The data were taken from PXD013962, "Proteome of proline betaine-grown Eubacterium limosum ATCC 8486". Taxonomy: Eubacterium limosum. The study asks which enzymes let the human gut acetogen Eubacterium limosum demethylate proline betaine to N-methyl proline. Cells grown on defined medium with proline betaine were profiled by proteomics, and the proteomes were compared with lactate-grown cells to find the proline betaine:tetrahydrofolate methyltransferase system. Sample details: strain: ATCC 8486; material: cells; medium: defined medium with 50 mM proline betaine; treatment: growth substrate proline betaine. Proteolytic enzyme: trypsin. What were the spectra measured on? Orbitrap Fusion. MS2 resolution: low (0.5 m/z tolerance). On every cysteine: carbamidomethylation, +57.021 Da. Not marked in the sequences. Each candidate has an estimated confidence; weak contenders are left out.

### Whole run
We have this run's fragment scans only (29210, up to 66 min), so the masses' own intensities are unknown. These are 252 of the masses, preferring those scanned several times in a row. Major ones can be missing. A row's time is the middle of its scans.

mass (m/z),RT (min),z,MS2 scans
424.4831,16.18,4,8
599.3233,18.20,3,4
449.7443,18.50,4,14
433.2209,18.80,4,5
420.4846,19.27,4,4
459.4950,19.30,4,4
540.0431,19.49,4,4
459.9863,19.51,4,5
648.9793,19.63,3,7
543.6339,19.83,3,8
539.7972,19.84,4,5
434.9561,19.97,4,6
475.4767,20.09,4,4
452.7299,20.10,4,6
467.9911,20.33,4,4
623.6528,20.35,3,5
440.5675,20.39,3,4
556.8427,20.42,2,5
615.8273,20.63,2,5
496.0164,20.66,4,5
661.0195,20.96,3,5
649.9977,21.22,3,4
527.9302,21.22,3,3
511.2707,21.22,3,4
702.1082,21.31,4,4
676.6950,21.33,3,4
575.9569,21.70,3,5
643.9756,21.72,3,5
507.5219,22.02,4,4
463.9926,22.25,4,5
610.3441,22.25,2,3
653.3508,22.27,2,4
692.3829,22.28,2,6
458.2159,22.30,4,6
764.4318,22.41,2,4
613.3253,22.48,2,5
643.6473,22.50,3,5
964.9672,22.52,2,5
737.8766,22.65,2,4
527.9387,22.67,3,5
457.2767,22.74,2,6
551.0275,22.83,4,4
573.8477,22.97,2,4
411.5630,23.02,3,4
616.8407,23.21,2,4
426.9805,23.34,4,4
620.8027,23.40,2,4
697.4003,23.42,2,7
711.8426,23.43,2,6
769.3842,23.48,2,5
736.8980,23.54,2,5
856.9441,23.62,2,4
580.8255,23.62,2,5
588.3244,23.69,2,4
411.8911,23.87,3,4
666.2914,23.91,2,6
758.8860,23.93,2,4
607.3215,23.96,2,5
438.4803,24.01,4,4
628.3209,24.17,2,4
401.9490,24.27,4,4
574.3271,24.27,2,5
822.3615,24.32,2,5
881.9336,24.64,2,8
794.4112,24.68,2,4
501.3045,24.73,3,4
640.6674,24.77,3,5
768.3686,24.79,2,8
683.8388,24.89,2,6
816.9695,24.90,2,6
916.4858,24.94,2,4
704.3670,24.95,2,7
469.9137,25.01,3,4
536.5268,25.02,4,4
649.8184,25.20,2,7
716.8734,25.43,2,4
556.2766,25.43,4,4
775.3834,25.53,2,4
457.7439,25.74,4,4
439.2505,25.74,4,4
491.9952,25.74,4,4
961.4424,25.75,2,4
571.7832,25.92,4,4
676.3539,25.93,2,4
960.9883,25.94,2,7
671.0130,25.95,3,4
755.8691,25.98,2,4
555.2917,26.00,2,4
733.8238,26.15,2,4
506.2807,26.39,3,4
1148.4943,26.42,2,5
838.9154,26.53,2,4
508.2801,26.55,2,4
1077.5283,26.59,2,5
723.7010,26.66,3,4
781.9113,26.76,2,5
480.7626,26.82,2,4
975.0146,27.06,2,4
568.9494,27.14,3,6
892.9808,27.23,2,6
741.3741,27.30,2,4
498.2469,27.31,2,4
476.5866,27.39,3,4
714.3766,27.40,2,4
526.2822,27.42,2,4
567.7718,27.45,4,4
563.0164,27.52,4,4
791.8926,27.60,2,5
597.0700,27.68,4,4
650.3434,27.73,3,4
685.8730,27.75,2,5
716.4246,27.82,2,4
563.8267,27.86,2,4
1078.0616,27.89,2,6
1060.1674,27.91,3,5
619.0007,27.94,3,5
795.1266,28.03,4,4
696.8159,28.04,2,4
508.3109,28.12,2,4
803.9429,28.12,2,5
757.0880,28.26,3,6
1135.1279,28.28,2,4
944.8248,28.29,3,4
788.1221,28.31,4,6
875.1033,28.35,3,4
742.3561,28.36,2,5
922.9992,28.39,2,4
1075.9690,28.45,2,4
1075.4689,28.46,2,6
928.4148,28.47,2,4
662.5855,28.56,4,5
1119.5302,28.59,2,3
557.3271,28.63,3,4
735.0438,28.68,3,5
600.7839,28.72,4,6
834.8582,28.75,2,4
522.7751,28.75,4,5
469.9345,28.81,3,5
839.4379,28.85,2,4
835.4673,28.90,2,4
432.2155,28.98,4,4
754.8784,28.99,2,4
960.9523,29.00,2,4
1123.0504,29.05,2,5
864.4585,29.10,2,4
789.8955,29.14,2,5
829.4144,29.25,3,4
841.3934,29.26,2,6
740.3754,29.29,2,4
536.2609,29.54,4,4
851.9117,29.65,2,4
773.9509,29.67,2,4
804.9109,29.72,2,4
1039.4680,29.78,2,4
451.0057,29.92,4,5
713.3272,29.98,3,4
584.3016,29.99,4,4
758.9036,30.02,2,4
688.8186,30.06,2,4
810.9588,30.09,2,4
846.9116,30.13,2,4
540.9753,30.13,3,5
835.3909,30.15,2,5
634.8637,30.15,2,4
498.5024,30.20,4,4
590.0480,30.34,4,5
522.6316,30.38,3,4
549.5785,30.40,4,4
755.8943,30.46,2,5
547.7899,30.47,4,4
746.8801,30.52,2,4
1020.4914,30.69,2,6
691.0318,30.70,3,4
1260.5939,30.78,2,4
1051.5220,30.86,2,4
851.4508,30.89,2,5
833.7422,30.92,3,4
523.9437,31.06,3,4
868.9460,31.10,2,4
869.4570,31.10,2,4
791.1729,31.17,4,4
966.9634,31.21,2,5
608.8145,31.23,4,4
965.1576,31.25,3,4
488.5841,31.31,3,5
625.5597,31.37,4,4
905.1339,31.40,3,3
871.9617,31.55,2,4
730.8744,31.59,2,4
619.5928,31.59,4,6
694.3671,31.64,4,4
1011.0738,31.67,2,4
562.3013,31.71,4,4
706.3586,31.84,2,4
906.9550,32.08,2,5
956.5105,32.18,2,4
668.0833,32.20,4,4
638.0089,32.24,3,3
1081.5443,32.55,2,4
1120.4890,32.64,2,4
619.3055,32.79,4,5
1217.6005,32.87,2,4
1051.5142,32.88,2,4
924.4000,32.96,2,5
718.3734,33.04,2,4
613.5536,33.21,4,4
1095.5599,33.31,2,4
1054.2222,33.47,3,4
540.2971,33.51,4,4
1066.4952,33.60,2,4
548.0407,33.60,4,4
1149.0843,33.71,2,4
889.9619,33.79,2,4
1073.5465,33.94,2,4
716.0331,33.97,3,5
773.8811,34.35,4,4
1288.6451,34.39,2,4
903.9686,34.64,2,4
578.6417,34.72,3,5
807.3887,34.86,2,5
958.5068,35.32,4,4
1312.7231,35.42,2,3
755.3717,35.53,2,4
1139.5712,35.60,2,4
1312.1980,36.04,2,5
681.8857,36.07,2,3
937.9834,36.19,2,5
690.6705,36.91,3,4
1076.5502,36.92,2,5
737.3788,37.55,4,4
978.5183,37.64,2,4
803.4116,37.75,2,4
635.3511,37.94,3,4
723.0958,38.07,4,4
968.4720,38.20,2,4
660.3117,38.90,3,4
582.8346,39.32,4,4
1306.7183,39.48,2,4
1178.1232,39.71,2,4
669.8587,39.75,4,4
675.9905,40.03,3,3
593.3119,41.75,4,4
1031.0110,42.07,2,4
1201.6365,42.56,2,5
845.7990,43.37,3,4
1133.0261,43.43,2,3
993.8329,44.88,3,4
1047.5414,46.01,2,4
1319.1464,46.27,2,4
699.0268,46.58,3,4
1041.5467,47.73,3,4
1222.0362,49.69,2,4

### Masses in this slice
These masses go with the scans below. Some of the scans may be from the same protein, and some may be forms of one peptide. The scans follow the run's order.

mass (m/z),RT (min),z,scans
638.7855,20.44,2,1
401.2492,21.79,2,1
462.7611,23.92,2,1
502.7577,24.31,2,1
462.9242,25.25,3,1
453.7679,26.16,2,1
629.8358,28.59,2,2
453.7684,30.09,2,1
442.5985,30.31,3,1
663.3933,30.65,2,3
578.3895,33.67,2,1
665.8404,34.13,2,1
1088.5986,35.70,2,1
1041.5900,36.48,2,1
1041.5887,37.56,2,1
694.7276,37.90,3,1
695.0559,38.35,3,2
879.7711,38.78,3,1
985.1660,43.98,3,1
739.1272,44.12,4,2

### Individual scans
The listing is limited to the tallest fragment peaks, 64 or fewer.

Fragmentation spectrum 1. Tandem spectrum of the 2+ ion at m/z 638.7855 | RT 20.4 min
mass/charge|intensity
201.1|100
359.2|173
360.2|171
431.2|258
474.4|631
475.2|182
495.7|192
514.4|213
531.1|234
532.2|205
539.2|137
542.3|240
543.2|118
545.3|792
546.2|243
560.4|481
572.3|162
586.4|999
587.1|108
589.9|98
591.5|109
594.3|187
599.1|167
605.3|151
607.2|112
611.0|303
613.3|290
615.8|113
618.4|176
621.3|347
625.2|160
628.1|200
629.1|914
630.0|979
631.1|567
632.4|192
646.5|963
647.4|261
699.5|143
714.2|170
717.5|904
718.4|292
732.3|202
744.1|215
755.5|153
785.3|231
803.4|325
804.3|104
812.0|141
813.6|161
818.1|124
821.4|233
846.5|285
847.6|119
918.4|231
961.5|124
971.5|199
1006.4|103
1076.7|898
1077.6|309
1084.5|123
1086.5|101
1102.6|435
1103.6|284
Sequence: AEDDEATADAIR [99%]
From: Uncharacterized protein (B2M23_09860, A0AAC9QTX0)
Ions assigned: y4 = 474.4; y5 = 545.3; y6 = 646.5; y7 = 717.5; y8 = 846.5; y9 = 961.5; y10 = 1076.7; b2 = 201.1; b4 = 431.2; b5 = 560.4; b7 = 732.3; b8 = 803.4; b9 = 918.4; b11 = 1102.6; y7-H2O = 699.5; b5-H2O = 542.3; b6-H2O = 613.3; b8-H2O = 785.3; b10-H2O = 971.5; b11-H2O = 1084.5; y3 or y7++ = 359.2; parent-H2O++ = 630.0; y4 isotope = 475.2; y5 isotope = 546.2; y6 isotope = 647.4; y7 isotope = 718.4; b8 isotope = 804.3; y8 isotope = 847.6; y10 isotope = 1077.6; b11 isotope = 1103.6

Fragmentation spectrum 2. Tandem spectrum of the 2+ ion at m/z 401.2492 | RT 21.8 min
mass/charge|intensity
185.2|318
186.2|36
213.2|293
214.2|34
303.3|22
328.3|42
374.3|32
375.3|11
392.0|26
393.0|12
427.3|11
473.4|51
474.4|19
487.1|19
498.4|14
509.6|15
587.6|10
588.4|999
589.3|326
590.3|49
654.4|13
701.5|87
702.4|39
Sequence: VLDVAGVK as its M+1 isotope [99%]
From: Large ribosomal subunit protein uL10 (rplJ, A0AAC9W2W3)
Ions assigned: y3 = 303.3; y4 = 374.3; y5 = 473.4; y6 = 588.4; y7 = 701.5; b2 = 213.2; b3 = 328.3; b4 = 427.3; b5 = 498.4; a2 = 185.2; parent-H2O++ = 392.0; y4 isotope = 375.3; y5 isotope = 474.4; y6 isotope = 589.3; y7 isotope = 702.4

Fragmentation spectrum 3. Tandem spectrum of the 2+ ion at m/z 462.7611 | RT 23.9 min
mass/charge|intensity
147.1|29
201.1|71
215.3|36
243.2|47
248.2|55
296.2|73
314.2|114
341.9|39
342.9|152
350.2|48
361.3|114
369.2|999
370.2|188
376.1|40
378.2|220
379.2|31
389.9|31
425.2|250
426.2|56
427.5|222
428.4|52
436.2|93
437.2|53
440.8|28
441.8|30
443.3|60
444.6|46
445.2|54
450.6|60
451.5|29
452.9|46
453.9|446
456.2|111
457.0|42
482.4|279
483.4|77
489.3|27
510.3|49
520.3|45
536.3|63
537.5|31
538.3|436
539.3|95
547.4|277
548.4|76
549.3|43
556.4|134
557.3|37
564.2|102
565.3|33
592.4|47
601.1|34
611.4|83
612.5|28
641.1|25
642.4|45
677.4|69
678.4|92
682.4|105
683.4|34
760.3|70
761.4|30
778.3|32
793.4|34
Sequence: ELAELPPR [99%]
From: Large ribosomal subunit protein uL10 (rplJ, A0AAC9W2W3)
Ions assigned: y3 = 369.2; y4 = 482.4; y5 = 611.4; y6 = 682.4; b2 = 243.2; b3 = 314.2; b4 = 443.3; b5 = 556.4; b3-H2O = 296.2; b4-H2O = 425.2; b5-H2O = 538.3; a2 = 215.3; parent-H2O++ = 453.9; y3 isotope = 370.2; b4-H2O isotope = 426.2; y4 isotope = 483.4; b5-H2O isotope = 539.3; b5 isotope = 557.3; y5 isotope = 612.5; y6 isotope = 683.4

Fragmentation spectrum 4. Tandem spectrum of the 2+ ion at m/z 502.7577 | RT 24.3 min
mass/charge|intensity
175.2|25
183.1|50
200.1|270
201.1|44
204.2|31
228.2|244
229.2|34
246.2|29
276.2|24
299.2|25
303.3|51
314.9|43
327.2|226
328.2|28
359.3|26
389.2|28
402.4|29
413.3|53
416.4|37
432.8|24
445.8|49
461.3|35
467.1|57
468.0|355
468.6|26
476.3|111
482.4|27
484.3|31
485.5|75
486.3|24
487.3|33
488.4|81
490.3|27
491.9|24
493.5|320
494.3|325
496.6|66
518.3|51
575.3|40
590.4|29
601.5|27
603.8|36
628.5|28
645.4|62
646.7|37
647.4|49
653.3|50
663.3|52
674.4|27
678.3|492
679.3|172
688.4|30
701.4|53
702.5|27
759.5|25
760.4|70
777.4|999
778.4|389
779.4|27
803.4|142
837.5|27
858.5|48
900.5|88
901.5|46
Sequence: NLVCELEK [99%]
From: Uncharacterized protein (B2M23_01415, A0AAC9W1R6)
Ions assigned: y2 = 276.2; y4 = 518.3; y5 = 678.3; y6 = 777.4; b2 = 228.2; b3 = 327.2; b4 = 487.3; b7 = 858.5; y6-NH3 = 760.4; a2 = 200.1; a3 = 299.2; a6 = 701.4; parent-H2O++ = 493.5; y5 isotope = 679.3; y6 isotope = 778.4

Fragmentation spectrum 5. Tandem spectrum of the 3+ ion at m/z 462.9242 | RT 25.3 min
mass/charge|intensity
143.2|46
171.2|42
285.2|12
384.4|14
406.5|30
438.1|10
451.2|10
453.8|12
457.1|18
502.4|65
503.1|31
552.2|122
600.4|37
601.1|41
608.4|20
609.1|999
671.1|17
Sequence: GLNVEEVTELRK [90%]
From: Large ribosomal subunit protein uL10 (rplJ, A0AAC9W2W3)
Ions assigned: y8++ = 502.4; y9++ = 552.2; y10++ = 609.1; y10+++ = 406.5; b2 = 171.2

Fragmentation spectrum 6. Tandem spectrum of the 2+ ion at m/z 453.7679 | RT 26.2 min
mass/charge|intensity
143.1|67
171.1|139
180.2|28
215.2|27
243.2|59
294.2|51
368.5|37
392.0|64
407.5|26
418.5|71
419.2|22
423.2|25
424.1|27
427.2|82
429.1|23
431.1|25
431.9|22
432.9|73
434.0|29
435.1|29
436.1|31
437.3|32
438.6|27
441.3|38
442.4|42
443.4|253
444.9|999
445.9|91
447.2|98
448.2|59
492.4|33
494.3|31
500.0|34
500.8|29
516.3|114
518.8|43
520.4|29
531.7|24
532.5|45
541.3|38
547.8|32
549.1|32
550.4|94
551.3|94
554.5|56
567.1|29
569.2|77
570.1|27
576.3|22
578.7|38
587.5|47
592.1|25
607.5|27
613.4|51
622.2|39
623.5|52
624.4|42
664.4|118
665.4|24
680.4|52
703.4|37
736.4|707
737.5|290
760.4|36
Sequence: AVSEIIFK [95%]
From: Uncharacterized protein (B2M23_09860, A0AAC9QTX0)
Ions assigned: y2 = 294.2; y4 = 520.4; y6 = 736.4; b2 = 171.1; b6 = 613.4; b7 = 760.4; a2 = 143.1; parent-H2O++ = 444.9; y6 isotope = 737.5

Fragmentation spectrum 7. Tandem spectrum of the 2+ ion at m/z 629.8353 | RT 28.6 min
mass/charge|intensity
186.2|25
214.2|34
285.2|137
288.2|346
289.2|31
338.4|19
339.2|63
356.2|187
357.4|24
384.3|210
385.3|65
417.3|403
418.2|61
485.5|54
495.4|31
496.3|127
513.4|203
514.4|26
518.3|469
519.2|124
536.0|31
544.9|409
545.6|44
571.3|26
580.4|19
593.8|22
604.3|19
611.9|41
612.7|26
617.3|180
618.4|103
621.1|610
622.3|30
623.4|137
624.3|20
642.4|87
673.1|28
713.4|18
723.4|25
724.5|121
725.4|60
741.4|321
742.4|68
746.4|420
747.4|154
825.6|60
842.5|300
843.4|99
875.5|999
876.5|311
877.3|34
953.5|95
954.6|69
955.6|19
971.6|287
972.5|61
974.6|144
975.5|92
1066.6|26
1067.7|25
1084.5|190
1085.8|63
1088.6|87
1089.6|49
Sequence: GLNVEEVTELR [99%]
From: Large ribosomal subunit protein uL10 (rplJ, A0AAC9W2W3)
Ions assigned: y2 = 288.2; y3 = 417.3; y4 = 518.3; y5 = 617.3; y6 = 746.4; y7 = 875.5; y8 = 974.6; y9 = 1088.6; y9++ = 544.9; b3 = 285.2; b4 = 384.3; b5 = 513.4; b6 = 642.4; b7 = 741.4; b8 = 842.5; b9 = 971.6; b10 = 1084.5; b5-H2O = 495.4; b5-NH3 = 496.3; b7-H2O = 723.4; b8-NH3 = 825.6; b9-H2O = 953.5; b10-H2O = 1066.6; a4 = 356.2; parent-H2O++ = 621.1; b4 isotope = 385.3; y3 isotope = 418.2; b5 isotope = 514.4; y4 isotope = 519.2; b7 isotope = 742.4; y6 isotope = 747.4; b8 isotope = 843.4; y7 isotope = 876.5; b9 isotope = 972.5; y8 isotope = 975.5; y9 isotope = 1089.6

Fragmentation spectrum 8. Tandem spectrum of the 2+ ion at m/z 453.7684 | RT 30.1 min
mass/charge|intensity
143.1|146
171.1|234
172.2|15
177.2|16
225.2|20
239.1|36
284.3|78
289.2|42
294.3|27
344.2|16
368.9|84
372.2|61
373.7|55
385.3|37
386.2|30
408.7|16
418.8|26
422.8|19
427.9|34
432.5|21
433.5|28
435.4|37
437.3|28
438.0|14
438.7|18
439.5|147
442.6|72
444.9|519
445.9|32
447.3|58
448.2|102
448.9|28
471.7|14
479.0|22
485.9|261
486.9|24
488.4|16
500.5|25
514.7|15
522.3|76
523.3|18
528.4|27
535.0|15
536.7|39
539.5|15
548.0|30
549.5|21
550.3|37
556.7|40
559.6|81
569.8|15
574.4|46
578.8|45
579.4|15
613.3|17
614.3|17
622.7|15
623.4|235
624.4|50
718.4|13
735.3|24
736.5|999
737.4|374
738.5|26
The same precursor as scan 6, but 4 min later. Recurring here: scan 6's b2, y2 and y6.
Sequence: AVSEIIFK [75%]
From: Uncharacterized protein (B2M23_09860, A0AAC9QTX0), if the peptide is right
Ions assigned: y2 = 294.3; y6 = 736.5; y6++ = 368.9; b2 = 171.1; a2 = 143.1; parent-H2O++ = 444.9; y6 isotope = 737.4

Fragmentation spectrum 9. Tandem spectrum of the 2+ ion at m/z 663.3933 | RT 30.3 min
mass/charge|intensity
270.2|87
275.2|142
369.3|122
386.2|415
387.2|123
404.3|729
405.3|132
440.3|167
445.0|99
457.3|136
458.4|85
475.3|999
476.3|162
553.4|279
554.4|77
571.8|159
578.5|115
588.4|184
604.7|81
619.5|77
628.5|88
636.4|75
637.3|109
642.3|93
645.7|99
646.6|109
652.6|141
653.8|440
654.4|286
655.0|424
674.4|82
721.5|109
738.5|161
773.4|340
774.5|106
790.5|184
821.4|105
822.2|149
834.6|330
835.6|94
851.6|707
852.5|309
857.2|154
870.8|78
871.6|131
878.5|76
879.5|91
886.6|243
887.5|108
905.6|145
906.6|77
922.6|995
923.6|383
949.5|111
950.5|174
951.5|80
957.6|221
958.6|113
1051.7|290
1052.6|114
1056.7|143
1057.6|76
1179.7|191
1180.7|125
Sequence: GLVVALNAIAEQK [99%]
From: Large ribosomal subunit protein uL10 (rplJ, A0AAC9W2W3)
Ions assigned: y2 = 275.2; y3 = 404.3; y4 = 475.3; y5 = 588.4; y7 = 773.4; y8 = 886.6; y9 = 957.6; y10 = 1056.7; y11++ = 578.5; b3 = 270.2; b4 = 369.3; b5 = 440.3; b6 = 553.4; b8 = 738.5; b9 = 851.6; b10 = 922.6; b11 = 1051.7; b12 = 1179.7; y3-H2O = 386.2; y4-H2O = 457.3; b8-NH3 = 721.5; b9-NH3 = 834.6; b10-NH3 = 905.6; parent-H2O++ = 654.4; y3 isotope = 405.3; y4 isotope = 476.3; b6 isotope = 554.4; y7 isotope = 774.5; b9-NH3 isotope = 835.6; b9 isotope = 852.5; y8 isotope = 887.5; b10-NH3 isotope = 906.6; b10 isotope = 923.6; y9 isotope = 958.6; b11 isotope = 1052.6; y10 isotope = 1057.6; b12 isotope = 1180.7

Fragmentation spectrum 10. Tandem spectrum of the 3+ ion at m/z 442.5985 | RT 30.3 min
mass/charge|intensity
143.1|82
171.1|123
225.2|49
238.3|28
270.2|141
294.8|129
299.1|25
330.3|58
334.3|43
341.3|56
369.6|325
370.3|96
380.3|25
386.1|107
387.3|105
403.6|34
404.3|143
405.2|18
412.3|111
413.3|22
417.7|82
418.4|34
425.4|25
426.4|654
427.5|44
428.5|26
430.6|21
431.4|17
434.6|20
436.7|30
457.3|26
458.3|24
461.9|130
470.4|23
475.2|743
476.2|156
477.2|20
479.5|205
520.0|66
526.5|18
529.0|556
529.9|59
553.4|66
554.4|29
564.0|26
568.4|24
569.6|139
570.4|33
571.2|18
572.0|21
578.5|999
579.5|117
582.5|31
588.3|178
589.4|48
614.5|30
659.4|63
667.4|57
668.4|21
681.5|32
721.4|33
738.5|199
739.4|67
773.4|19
The same neutral mass as scan 9, at another charge and at about the same time. Shared peaks include that scan's b3, b6, b8, y3, y4, y5, y7 and y11++.
Sequence: GLVVALNAIAEQK [99%]
From: Large ribosomal subunit protein uL10 (rplJ, A0AAC9W2W3)
Ions assigned: y3 = 404.3; y4 = 475.2; y5 = 588.3; y5++ = 294.8; y6 = 659.4; y6++ = 330.3; y7 = 773.4; y9++ = 479.5; y10++ = 529.0; y11++ = 578.5; b2 = 171.1; b3 = 270.2; b6 = 553.4; b7 = 667.4; b7++ = 334.3; b8 = 738.5; b8++ = 369.6; b9++ = 426.4; b10++ = 461.9; y3-H2O = 386.1; y4-H2O = 457.3; a2 = 143.1; a5 = 412.3; y3 isotope = 405.2; y4 isotope = 476.2; b6 isotope = 554.4; y5 isotope = 589.4; b7 isotope = 668.4; b8 isotope = 739.4

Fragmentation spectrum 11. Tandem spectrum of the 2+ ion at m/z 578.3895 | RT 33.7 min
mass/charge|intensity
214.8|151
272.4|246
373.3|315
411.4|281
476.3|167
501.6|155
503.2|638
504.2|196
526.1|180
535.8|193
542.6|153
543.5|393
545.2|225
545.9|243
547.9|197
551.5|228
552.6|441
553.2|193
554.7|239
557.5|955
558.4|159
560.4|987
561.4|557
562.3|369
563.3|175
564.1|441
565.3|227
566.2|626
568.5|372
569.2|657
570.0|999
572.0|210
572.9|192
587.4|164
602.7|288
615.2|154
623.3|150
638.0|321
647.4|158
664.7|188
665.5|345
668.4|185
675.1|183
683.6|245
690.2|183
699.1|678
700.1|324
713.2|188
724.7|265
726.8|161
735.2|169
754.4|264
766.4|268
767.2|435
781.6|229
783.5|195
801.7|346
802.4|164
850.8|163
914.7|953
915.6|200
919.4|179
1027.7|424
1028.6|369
Sequence: KILTLVDLLK [99%]
From: Uncharacterized protein (B2M23_09860, A0AAC9QTX0)
Ions assigned: y3 = 373.3; y5 = 587.4; y7 = 801.7; y8 = 914.7; y9 = 1027.7; b6 = 668.4; b7 = 783.5; b5-H2O = 551.5; b7-NH3 = 766.4; parent-H2O++ = 569.2; y8 isotope = 915.6

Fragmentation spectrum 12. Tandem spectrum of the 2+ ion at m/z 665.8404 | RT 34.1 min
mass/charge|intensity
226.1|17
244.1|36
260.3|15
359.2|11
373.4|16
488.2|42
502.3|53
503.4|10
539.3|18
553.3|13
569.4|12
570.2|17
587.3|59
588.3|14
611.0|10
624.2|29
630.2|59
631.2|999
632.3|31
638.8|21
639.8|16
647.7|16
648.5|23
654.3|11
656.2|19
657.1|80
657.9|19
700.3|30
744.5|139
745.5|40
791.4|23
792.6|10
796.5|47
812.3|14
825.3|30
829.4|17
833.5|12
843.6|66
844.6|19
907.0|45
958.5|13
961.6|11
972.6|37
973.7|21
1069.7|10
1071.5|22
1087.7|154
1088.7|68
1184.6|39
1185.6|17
Sequence: NEDEVLEEILK [99%]
From: Uncharacterized protein (B2M23_01415, A0AAC9W1R6)
Ions assigned: y4 = 502.3; y5 = 631.2; y6 = 744.5; y7 = 843.6; y8 = 972.6; y9 = 1087.7; b2 = 244.1; b4 = 488.2; b5 = 587.3; b6 = 700.3; b7 = 829.4; b9 = 1071.5; b10 = 1184.6; parent-H2O++ = 657.1; y4 isotope = 503.4; b5 isotope = 588.3; y5 isotope = 632.3; y6 isotope = 745.5; y7 isotope = 844.6; y8 isotope = 973.7; y9 isotope = 1088.7; b10 isotope = 1185.6

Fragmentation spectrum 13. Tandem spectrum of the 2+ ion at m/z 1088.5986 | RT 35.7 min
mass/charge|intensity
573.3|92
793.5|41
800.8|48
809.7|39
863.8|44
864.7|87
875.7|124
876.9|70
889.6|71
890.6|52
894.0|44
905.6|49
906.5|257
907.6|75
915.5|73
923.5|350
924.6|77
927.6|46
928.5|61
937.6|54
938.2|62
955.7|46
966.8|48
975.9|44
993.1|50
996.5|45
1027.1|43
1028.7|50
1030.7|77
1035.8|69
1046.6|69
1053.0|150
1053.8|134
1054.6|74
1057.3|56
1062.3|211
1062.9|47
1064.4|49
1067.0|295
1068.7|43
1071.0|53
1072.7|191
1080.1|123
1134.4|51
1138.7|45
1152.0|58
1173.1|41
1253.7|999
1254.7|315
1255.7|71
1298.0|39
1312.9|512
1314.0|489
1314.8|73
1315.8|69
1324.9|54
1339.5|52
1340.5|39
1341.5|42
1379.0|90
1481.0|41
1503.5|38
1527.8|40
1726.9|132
Sequence: ILQLNNNIPQLNDILNNGR [90%]
From: Uncharacterized protein (B2M23_01415, A0AAC9W1R6)
Ions assigned: y5 = 573.3; y8 = 915.5; y9 = 1028.7; y11 = 1253.7; y13 = 1481.0; b8 = 923.5; y10-H2O = 1138.7; b7-NH3 = 793.5; b8-H2O = 905.6; b8-NH3 = 906.5; b8-NH3 isotope = 907.6; b8 isotope = 924.6; y11 isotope = 1254.7

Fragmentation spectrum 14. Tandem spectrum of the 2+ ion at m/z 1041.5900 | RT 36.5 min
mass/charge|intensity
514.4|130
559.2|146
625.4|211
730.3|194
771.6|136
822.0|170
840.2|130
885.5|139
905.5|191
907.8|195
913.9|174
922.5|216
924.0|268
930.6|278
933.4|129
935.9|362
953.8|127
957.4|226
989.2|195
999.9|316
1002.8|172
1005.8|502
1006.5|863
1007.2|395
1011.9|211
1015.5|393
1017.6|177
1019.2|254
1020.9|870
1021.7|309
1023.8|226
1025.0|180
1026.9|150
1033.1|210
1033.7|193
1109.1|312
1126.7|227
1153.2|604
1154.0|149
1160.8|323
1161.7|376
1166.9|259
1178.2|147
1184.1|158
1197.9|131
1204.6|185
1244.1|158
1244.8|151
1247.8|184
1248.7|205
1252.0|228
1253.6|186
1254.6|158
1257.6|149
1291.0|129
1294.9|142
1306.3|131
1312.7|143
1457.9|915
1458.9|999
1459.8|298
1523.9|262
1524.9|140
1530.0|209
Sequence: VLGGLNAPISGFANVLNANLK [90%]
From: Large ribosomal subunit protein uL10 (rplJ, A0AAC9W2W3)
Ions assigned: y5 = 559.2; y7 = 771.6; y8 = 885.5; y11 = 1160.8; y12 = 1247.8; y14 = 1457.9; y16++ = 822.0; y19++ = 935.9; b7 = 625.4; b10 = 922.5; b12 = 1126.7; b13 = 1197.9; b16 = 1523.9; b10-NH3 = 905.5; y14 isotope = 1458.9; b16 isotope = 1524.9

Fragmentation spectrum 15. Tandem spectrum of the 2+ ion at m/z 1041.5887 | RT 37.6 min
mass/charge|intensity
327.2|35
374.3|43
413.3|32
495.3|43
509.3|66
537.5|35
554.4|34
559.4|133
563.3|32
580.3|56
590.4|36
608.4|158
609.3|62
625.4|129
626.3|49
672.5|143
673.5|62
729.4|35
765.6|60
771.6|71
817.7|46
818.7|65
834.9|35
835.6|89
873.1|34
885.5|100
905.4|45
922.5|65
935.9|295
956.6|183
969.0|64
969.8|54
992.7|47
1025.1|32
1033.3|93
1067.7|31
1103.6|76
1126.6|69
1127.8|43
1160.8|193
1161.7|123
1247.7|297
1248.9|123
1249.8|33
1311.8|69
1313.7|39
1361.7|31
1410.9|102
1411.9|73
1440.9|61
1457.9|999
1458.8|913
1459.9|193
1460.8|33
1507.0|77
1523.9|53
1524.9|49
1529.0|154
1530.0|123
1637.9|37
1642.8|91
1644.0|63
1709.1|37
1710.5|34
The same precursor as scan 14. Shared peaks include that scan's b16, y5, y7, y8, y11, y12, y14 and y19++.
Sequence: VLGGLNAPISGFANVLNANLK [99%]
From: Large ribosomal subunit protein uL10 (rplJ, A0AAC9W2W3)
Ions assigned: y3 = 374.3; y5 = 559.4; y6 = 672.5; y7 = 771.6; y8 = 885.5; y9 = 956.6; y10 = 1103.6; y11 = 1160.8; y12 = 1247.7; y14 = 1457.9; y15 = 1529.0; y16 = 1642.8; y19++ = 935.9; b4 = 327.2; b6 = 554.4; b7 = 625.4; b9 = 835.6; b10 = 922.5; b12 = 1126.6; b14 = 1311.8; b15 = 1410.9; b16 = 1523.9; b17 = 1637.9; b18 = 1709.1; y14-NH3 = 1440.9; b6-NH3 = 537.5; b7-NH3 = 608.4; b9-H2O = 817.7; b9-NH3 = 818.7; b16-NH3 = 1507.0; b7-NH3 isotope = 609.3; b7 isotope = 626.3; y6 isotope = 673.5; b12 isotope = 1127.8; y11 isotope = 1161.7; y12 isotope = 1248.9; b15 isotope = 1411.9; y14 isotope = 1458.8; b16 isotope = 1524.9; y15 isotope = 1530.0; y16 isotope = 1644.0

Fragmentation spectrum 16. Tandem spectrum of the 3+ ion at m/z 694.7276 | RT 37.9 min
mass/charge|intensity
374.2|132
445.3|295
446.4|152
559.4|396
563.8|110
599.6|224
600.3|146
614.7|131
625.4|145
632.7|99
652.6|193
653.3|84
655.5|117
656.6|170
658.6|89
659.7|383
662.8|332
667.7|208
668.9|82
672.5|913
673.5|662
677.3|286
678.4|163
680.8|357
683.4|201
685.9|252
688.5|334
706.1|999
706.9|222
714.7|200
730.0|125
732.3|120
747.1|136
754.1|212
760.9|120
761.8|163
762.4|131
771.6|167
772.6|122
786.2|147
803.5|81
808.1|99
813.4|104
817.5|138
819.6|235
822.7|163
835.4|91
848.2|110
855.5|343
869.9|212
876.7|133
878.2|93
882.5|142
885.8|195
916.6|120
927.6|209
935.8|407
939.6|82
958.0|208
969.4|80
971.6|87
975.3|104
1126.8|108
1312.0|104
Same neutral mass as scan 15, at another charge and at about the same time. The peaks in common include that scan's b9, b12, y3, y5, y6, y7, y8 and y19++.
Sequence: VLGGLNAPISGFANVLNANLK [99%]
From: Large ribosomal subunit protein uL10 (rplJ, A0AAC9W2W3)
Ions assigned: y3 = 374.2; y4 = 445.3; y5 = 559.4; y6 = 672.5; y7 = 771.6; y8 = 885.8; y13++ = 680.8; y19++ = 935.8; b7 = 625.4; b9 = 835.4; b12 = 1126.8; b12++ = 563.8; b13++ = 599.6; b14++ = 656.6; b15++ = 706.1; b16++ = 762.4; b17++ = 819.6; b18++ = 855.5; y6-NH3 = 655.5; y9-NH3 = 939.6; b9-H2O = 817.5

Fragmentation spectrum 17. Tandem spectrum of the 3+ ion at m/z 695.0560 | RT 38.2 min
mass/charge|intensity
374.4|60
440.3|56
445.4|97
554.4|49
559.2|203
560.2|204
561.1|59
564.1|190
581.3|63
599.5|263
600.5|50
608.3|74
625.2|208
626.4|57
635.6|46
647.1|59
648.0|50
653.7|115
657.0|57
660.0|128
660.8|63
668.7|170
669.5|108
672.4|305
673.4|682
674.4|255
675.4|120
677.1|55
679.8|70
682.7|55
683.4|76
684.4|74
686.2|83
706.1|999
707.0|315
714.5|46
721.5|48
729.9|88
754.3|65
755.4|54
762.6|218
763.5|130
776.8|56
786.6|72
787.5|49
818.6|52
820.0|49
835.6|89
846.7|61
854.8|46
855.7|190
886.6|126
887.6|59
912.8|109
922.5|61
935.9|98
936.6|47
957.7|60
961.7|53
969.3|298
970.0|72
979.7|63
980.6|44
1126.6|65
Sequence: VLGGLNAPISGFANVLN(deam)ANLK [50%] / VLGGLNAPISGFAN(deam)VLNANLK [45%]
Same sequence; the site is what is uncertain.
From: Large ribosomal subunit protein uL10 (rplJ, A0AAC9W2W3)
Ions assigned (top candidate): y3 = 374.4; y4 = 445.4; y5 = 560.2; y6 = 673.4; y8 = 886.6; y9 = 957.7; y11++ = 581.3; y14++ = 729.9; y19++ = 935.9; b5 = 440.3; b6 = 554.4; b9 = 835.6; b11 = 979.7; b12 = 1126.6; b12++ = 564.1; b13++ = 599.5; b15++ = 706.1; b16++ = 762.6; b17++ = 820.0; b18++ = 855.7; b19++ = 912.8; b20++ = 969.3; y13-H2O++ = 672.4; b7-NH3 = 608.3; y12++ or b7 = 625.2; y5 isotope = 561.1; y6 isotope = 674.4; y8 isotope = 887.6; b11 isotope = 980.6

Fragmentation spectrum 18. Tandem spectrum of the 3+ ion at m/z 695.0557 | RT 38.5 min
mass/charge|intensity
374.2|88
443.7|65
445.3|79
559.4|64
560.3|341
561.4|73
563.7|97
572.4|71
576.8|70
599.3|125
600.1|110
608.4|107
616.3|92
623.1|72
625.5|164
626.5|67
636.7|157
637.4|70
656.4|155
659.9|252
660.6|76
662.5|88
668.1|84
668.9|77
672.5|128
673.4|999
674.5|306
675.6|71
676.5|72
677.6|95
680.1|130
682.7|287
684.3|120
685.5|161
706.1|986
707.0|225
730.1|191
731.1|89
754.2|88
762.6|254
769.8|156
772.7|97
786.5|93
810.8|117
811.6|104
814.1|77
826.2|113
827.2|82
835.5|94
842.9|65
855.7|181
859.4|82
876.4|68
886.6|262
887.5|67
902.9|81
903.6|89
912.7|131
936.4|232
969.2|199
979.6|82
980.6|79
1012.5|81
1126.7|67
Against scan 14, this peptide measures about 0.98 Da heavier. The peaks in common include scan 14's b7, b12 and y19++.
Sequence: VLGGLNAPISGFANVLN(deam)ANLK [90%]
From: Large ribosomal subunit protein uL10 (rplJ, A0AAC9W2W3)
Ions assigned: y3 = 374.2; y4 = 445.3; y5 = 560.3; y6 = 673.4; y7 = 772.7; y8 = 886.6; y8++ = 443.7; y14++ = 730.1; y19++ = 936.4; b7 = 625.5; b9 = 835.5; b11 = 979.6; b12 = 1126.7; b13++ = 599.3; b15++ = 706.1; b16++ = 762.6; b18++ = 855.7; b19++ = 912.7; b20++ = 969.2; b7-NH3 = 608.4; b19-H2O++ = 903.6; b14++ or y6-NH3 = 656.4; y5 isotope = 561.4; b7 isotope = 626.5; y6 isotope = 674.5; y8 isotope = 887.5

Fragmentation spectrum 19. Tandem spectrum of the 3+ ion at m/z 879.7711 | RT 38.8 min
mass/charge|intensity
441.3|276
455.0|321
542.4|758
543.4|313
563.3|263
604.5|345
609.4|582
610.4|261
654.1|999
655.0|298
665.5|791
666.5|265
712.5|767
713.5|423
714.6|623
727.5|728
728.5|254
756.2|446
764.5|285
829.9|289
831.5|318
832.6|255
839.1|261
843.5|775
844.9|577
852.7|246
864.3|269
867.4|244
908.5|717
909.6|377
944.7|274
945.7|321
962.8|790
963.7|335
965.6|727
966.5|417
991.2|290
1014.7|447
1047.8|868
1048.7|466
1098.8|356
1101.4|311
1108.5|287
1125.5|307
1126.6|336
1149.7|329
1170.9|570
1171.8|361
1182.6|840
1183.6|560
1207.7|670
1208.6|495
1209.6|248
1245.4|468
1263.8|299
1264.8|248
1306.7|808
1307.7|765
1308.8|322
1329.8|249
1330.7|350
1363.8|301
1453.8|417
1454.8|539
Sequence: none found

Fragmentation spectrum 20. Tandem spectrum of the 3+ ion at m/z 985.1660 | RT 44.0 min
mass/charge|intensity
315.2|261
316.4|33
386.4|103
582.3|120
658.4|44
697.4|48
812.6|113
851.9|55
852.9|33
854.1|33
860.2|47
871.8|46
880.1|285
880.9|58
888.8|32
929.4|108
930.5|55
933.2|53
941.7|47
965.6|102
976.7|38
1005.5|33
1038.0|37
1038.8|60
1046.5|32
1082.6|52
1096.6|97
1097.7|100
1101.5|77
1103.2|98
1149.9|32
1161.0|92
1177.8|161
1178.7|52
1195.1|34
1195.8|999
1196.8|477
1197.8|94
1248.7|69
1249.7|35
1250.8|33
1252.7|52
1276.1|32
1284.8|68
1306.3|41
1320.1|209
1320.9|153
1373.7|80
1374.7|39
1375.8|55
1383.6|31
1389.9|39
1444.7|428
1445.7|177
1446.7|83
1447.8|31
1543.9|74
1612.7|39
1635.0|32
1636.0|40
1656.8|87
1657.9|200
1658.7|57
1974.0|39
Sequence: EAGVEGLLDVLVGPTAIAFCEDDPVAPAK [90%]
From: Large ribosomal subunit protein uL10 (rplJ, A0AAC9W2W3)
Ions assigned: y3 = 315.2; y4 = 386.4; y6 = 582.3; y7 = 697.4; y8 = 812.6; y10 = 1101.5; y11 = 1248.7; y17++ = 880.1; y18++ = 929.4; y22++ = 1149.9; b11 = 1096.6; b12 = 1195.8; b13 = 1252.7; b17 = 1635.0; b25++ = 1284.8; b26++ = 1320.1; b10-H2O = 965.6; b12-H2O or b23-H2O++ = 1177.8; b12 isotope = 1196.8; y11 isotope = 1249.7; b17 isotope = 1636.0

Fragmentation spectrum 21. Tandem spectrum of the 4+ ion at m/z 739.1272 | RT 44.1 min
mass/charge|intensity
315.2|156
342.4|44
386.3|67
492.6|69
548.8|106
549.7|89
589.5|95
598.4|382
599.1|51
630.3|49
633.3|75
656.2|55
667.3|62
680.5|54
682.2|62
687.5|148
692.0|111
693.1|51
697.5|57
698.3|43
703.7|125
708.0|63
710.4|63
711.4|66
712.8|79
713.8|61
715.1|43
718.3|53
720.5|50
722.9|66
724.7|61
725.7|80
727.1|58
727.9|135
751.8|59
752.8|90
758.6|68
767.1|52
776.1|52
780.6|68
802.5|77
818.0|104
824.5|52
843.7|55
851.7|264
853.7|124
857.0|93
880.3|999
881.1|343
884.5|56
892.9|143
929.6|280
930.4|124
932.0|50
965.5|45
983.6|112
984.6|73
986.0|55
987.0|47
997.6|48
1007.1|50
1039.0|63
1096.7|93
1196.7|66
The same neutral mass as scan 20, in a different charge state and at about the same time. Shared peaks include scan 20's b11, y3, y4, y7, y17++ and y18++.
Sequence: EAGVEGLLDVLVGPTAIAFCEDDPVAPAK [90%]
From: Large ribosomal subunit protein uL10 (rplJ, A0AAC9W2W3)
Ions assigned: y3 = 315.2; y4 = 386.3; y7 = 697.5; y16++ = 851.7; y17++ = 880.3; y18++ = 929.6; y19++ = 986.0; b9 = 884.5; b10 = 983.6; b11 = 1096.7; b11++ = 548.8; b12++ = 598.4; b17++ = 818.0; b18++ = 853.7; b20++ = 1007.1; y7-NH3 = 680.5; y14++ or b16-H2O++ = 752.8; b10 isotope = 984.6

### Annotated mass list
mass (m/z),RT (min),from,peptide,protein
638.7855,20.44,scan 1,AEDDEATADAIR,Uncharacterized protein (A0AAC9QTX0)
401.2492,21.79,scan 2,VLDVAGVK as its M+1 isotope,rplJ
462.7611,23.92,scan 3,ELAELPPR,rplJ
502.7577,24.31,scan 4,NLVCELEK,Uncharacterized protein (A0AAC9W1R6)
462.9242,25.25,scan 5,GLNVEEVTELRK,rplJ
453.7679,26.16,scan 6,AVSEIIFK,Uncharacterized protein (A0AAC9QTX0)
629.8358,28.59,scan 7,GLNVEEVTELR,rplJ
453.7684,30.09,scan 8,AVSEIIFK (uncertain),"Uncharacterized protein (A0AAC9QTX0), if the peptide is right"
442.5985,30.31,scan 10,GLVVALNAIAEQK,rplJ
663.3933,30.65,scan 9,GLVVALNAIAEQK,rplJ
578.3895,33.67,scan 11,KILTLVDLLK,Uncharacterized protein (A0AAC9QTX0)
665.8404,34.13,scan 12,NEDEVLEEILK,Uncharacterized protein (A0AAC9W1R6)
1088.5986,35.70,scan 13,ILQLNNNIPQLNDILNNGR,Uncharacterized protein (A0AAC9W1R6)
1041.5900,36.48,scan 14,VLGGLNAPISGFANVLNANLK,rplJ
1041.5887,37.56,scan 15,VLGGLNAPISGFANVLNANLK,rplJ
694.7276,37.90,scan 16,VLGGLNAPISGFANVLNANLK,rplJ
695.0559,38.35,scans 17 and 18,VLGGLNAPISGFANVLN(deam)ANLK,rplJ
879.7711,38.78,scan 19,unknown,-
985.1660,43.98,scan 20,EAGVEGLLDVLVGPTAIAFCEDDPVAPAK,rplJ
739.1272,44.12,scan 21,EAGVEGLLDVLVGPTAIAFCEDDPVAPAK,rplJ

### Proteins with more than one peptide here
- Scans 1, 6 and 11: 3 peptides of Uncharacterized protein (B2M23_09860, A0AAC9QTX0). These scans cover residues 17-24, 74-83 and 91-102 of its 135 residues. Scan 8 may belong here too.
- Scans 2, 3, 5, 7, 9, 10, 14, 15, 16, 17, 18, 20 and 21: 7 peptides of Large ribosomal subunit protein uL10 (rplJ, A0AAC9W2W3). These scans cover residues 31-42, 65-93, 116-131 and 138-171 of its 175 residues.
- Scans 4, 12 and 13: 3 peptides of Uncharacterized protein (B2M23_01415, A0AAC9W1R6). These scans cover residues 148-166, 214-221 and 345-355 of its 463 residues.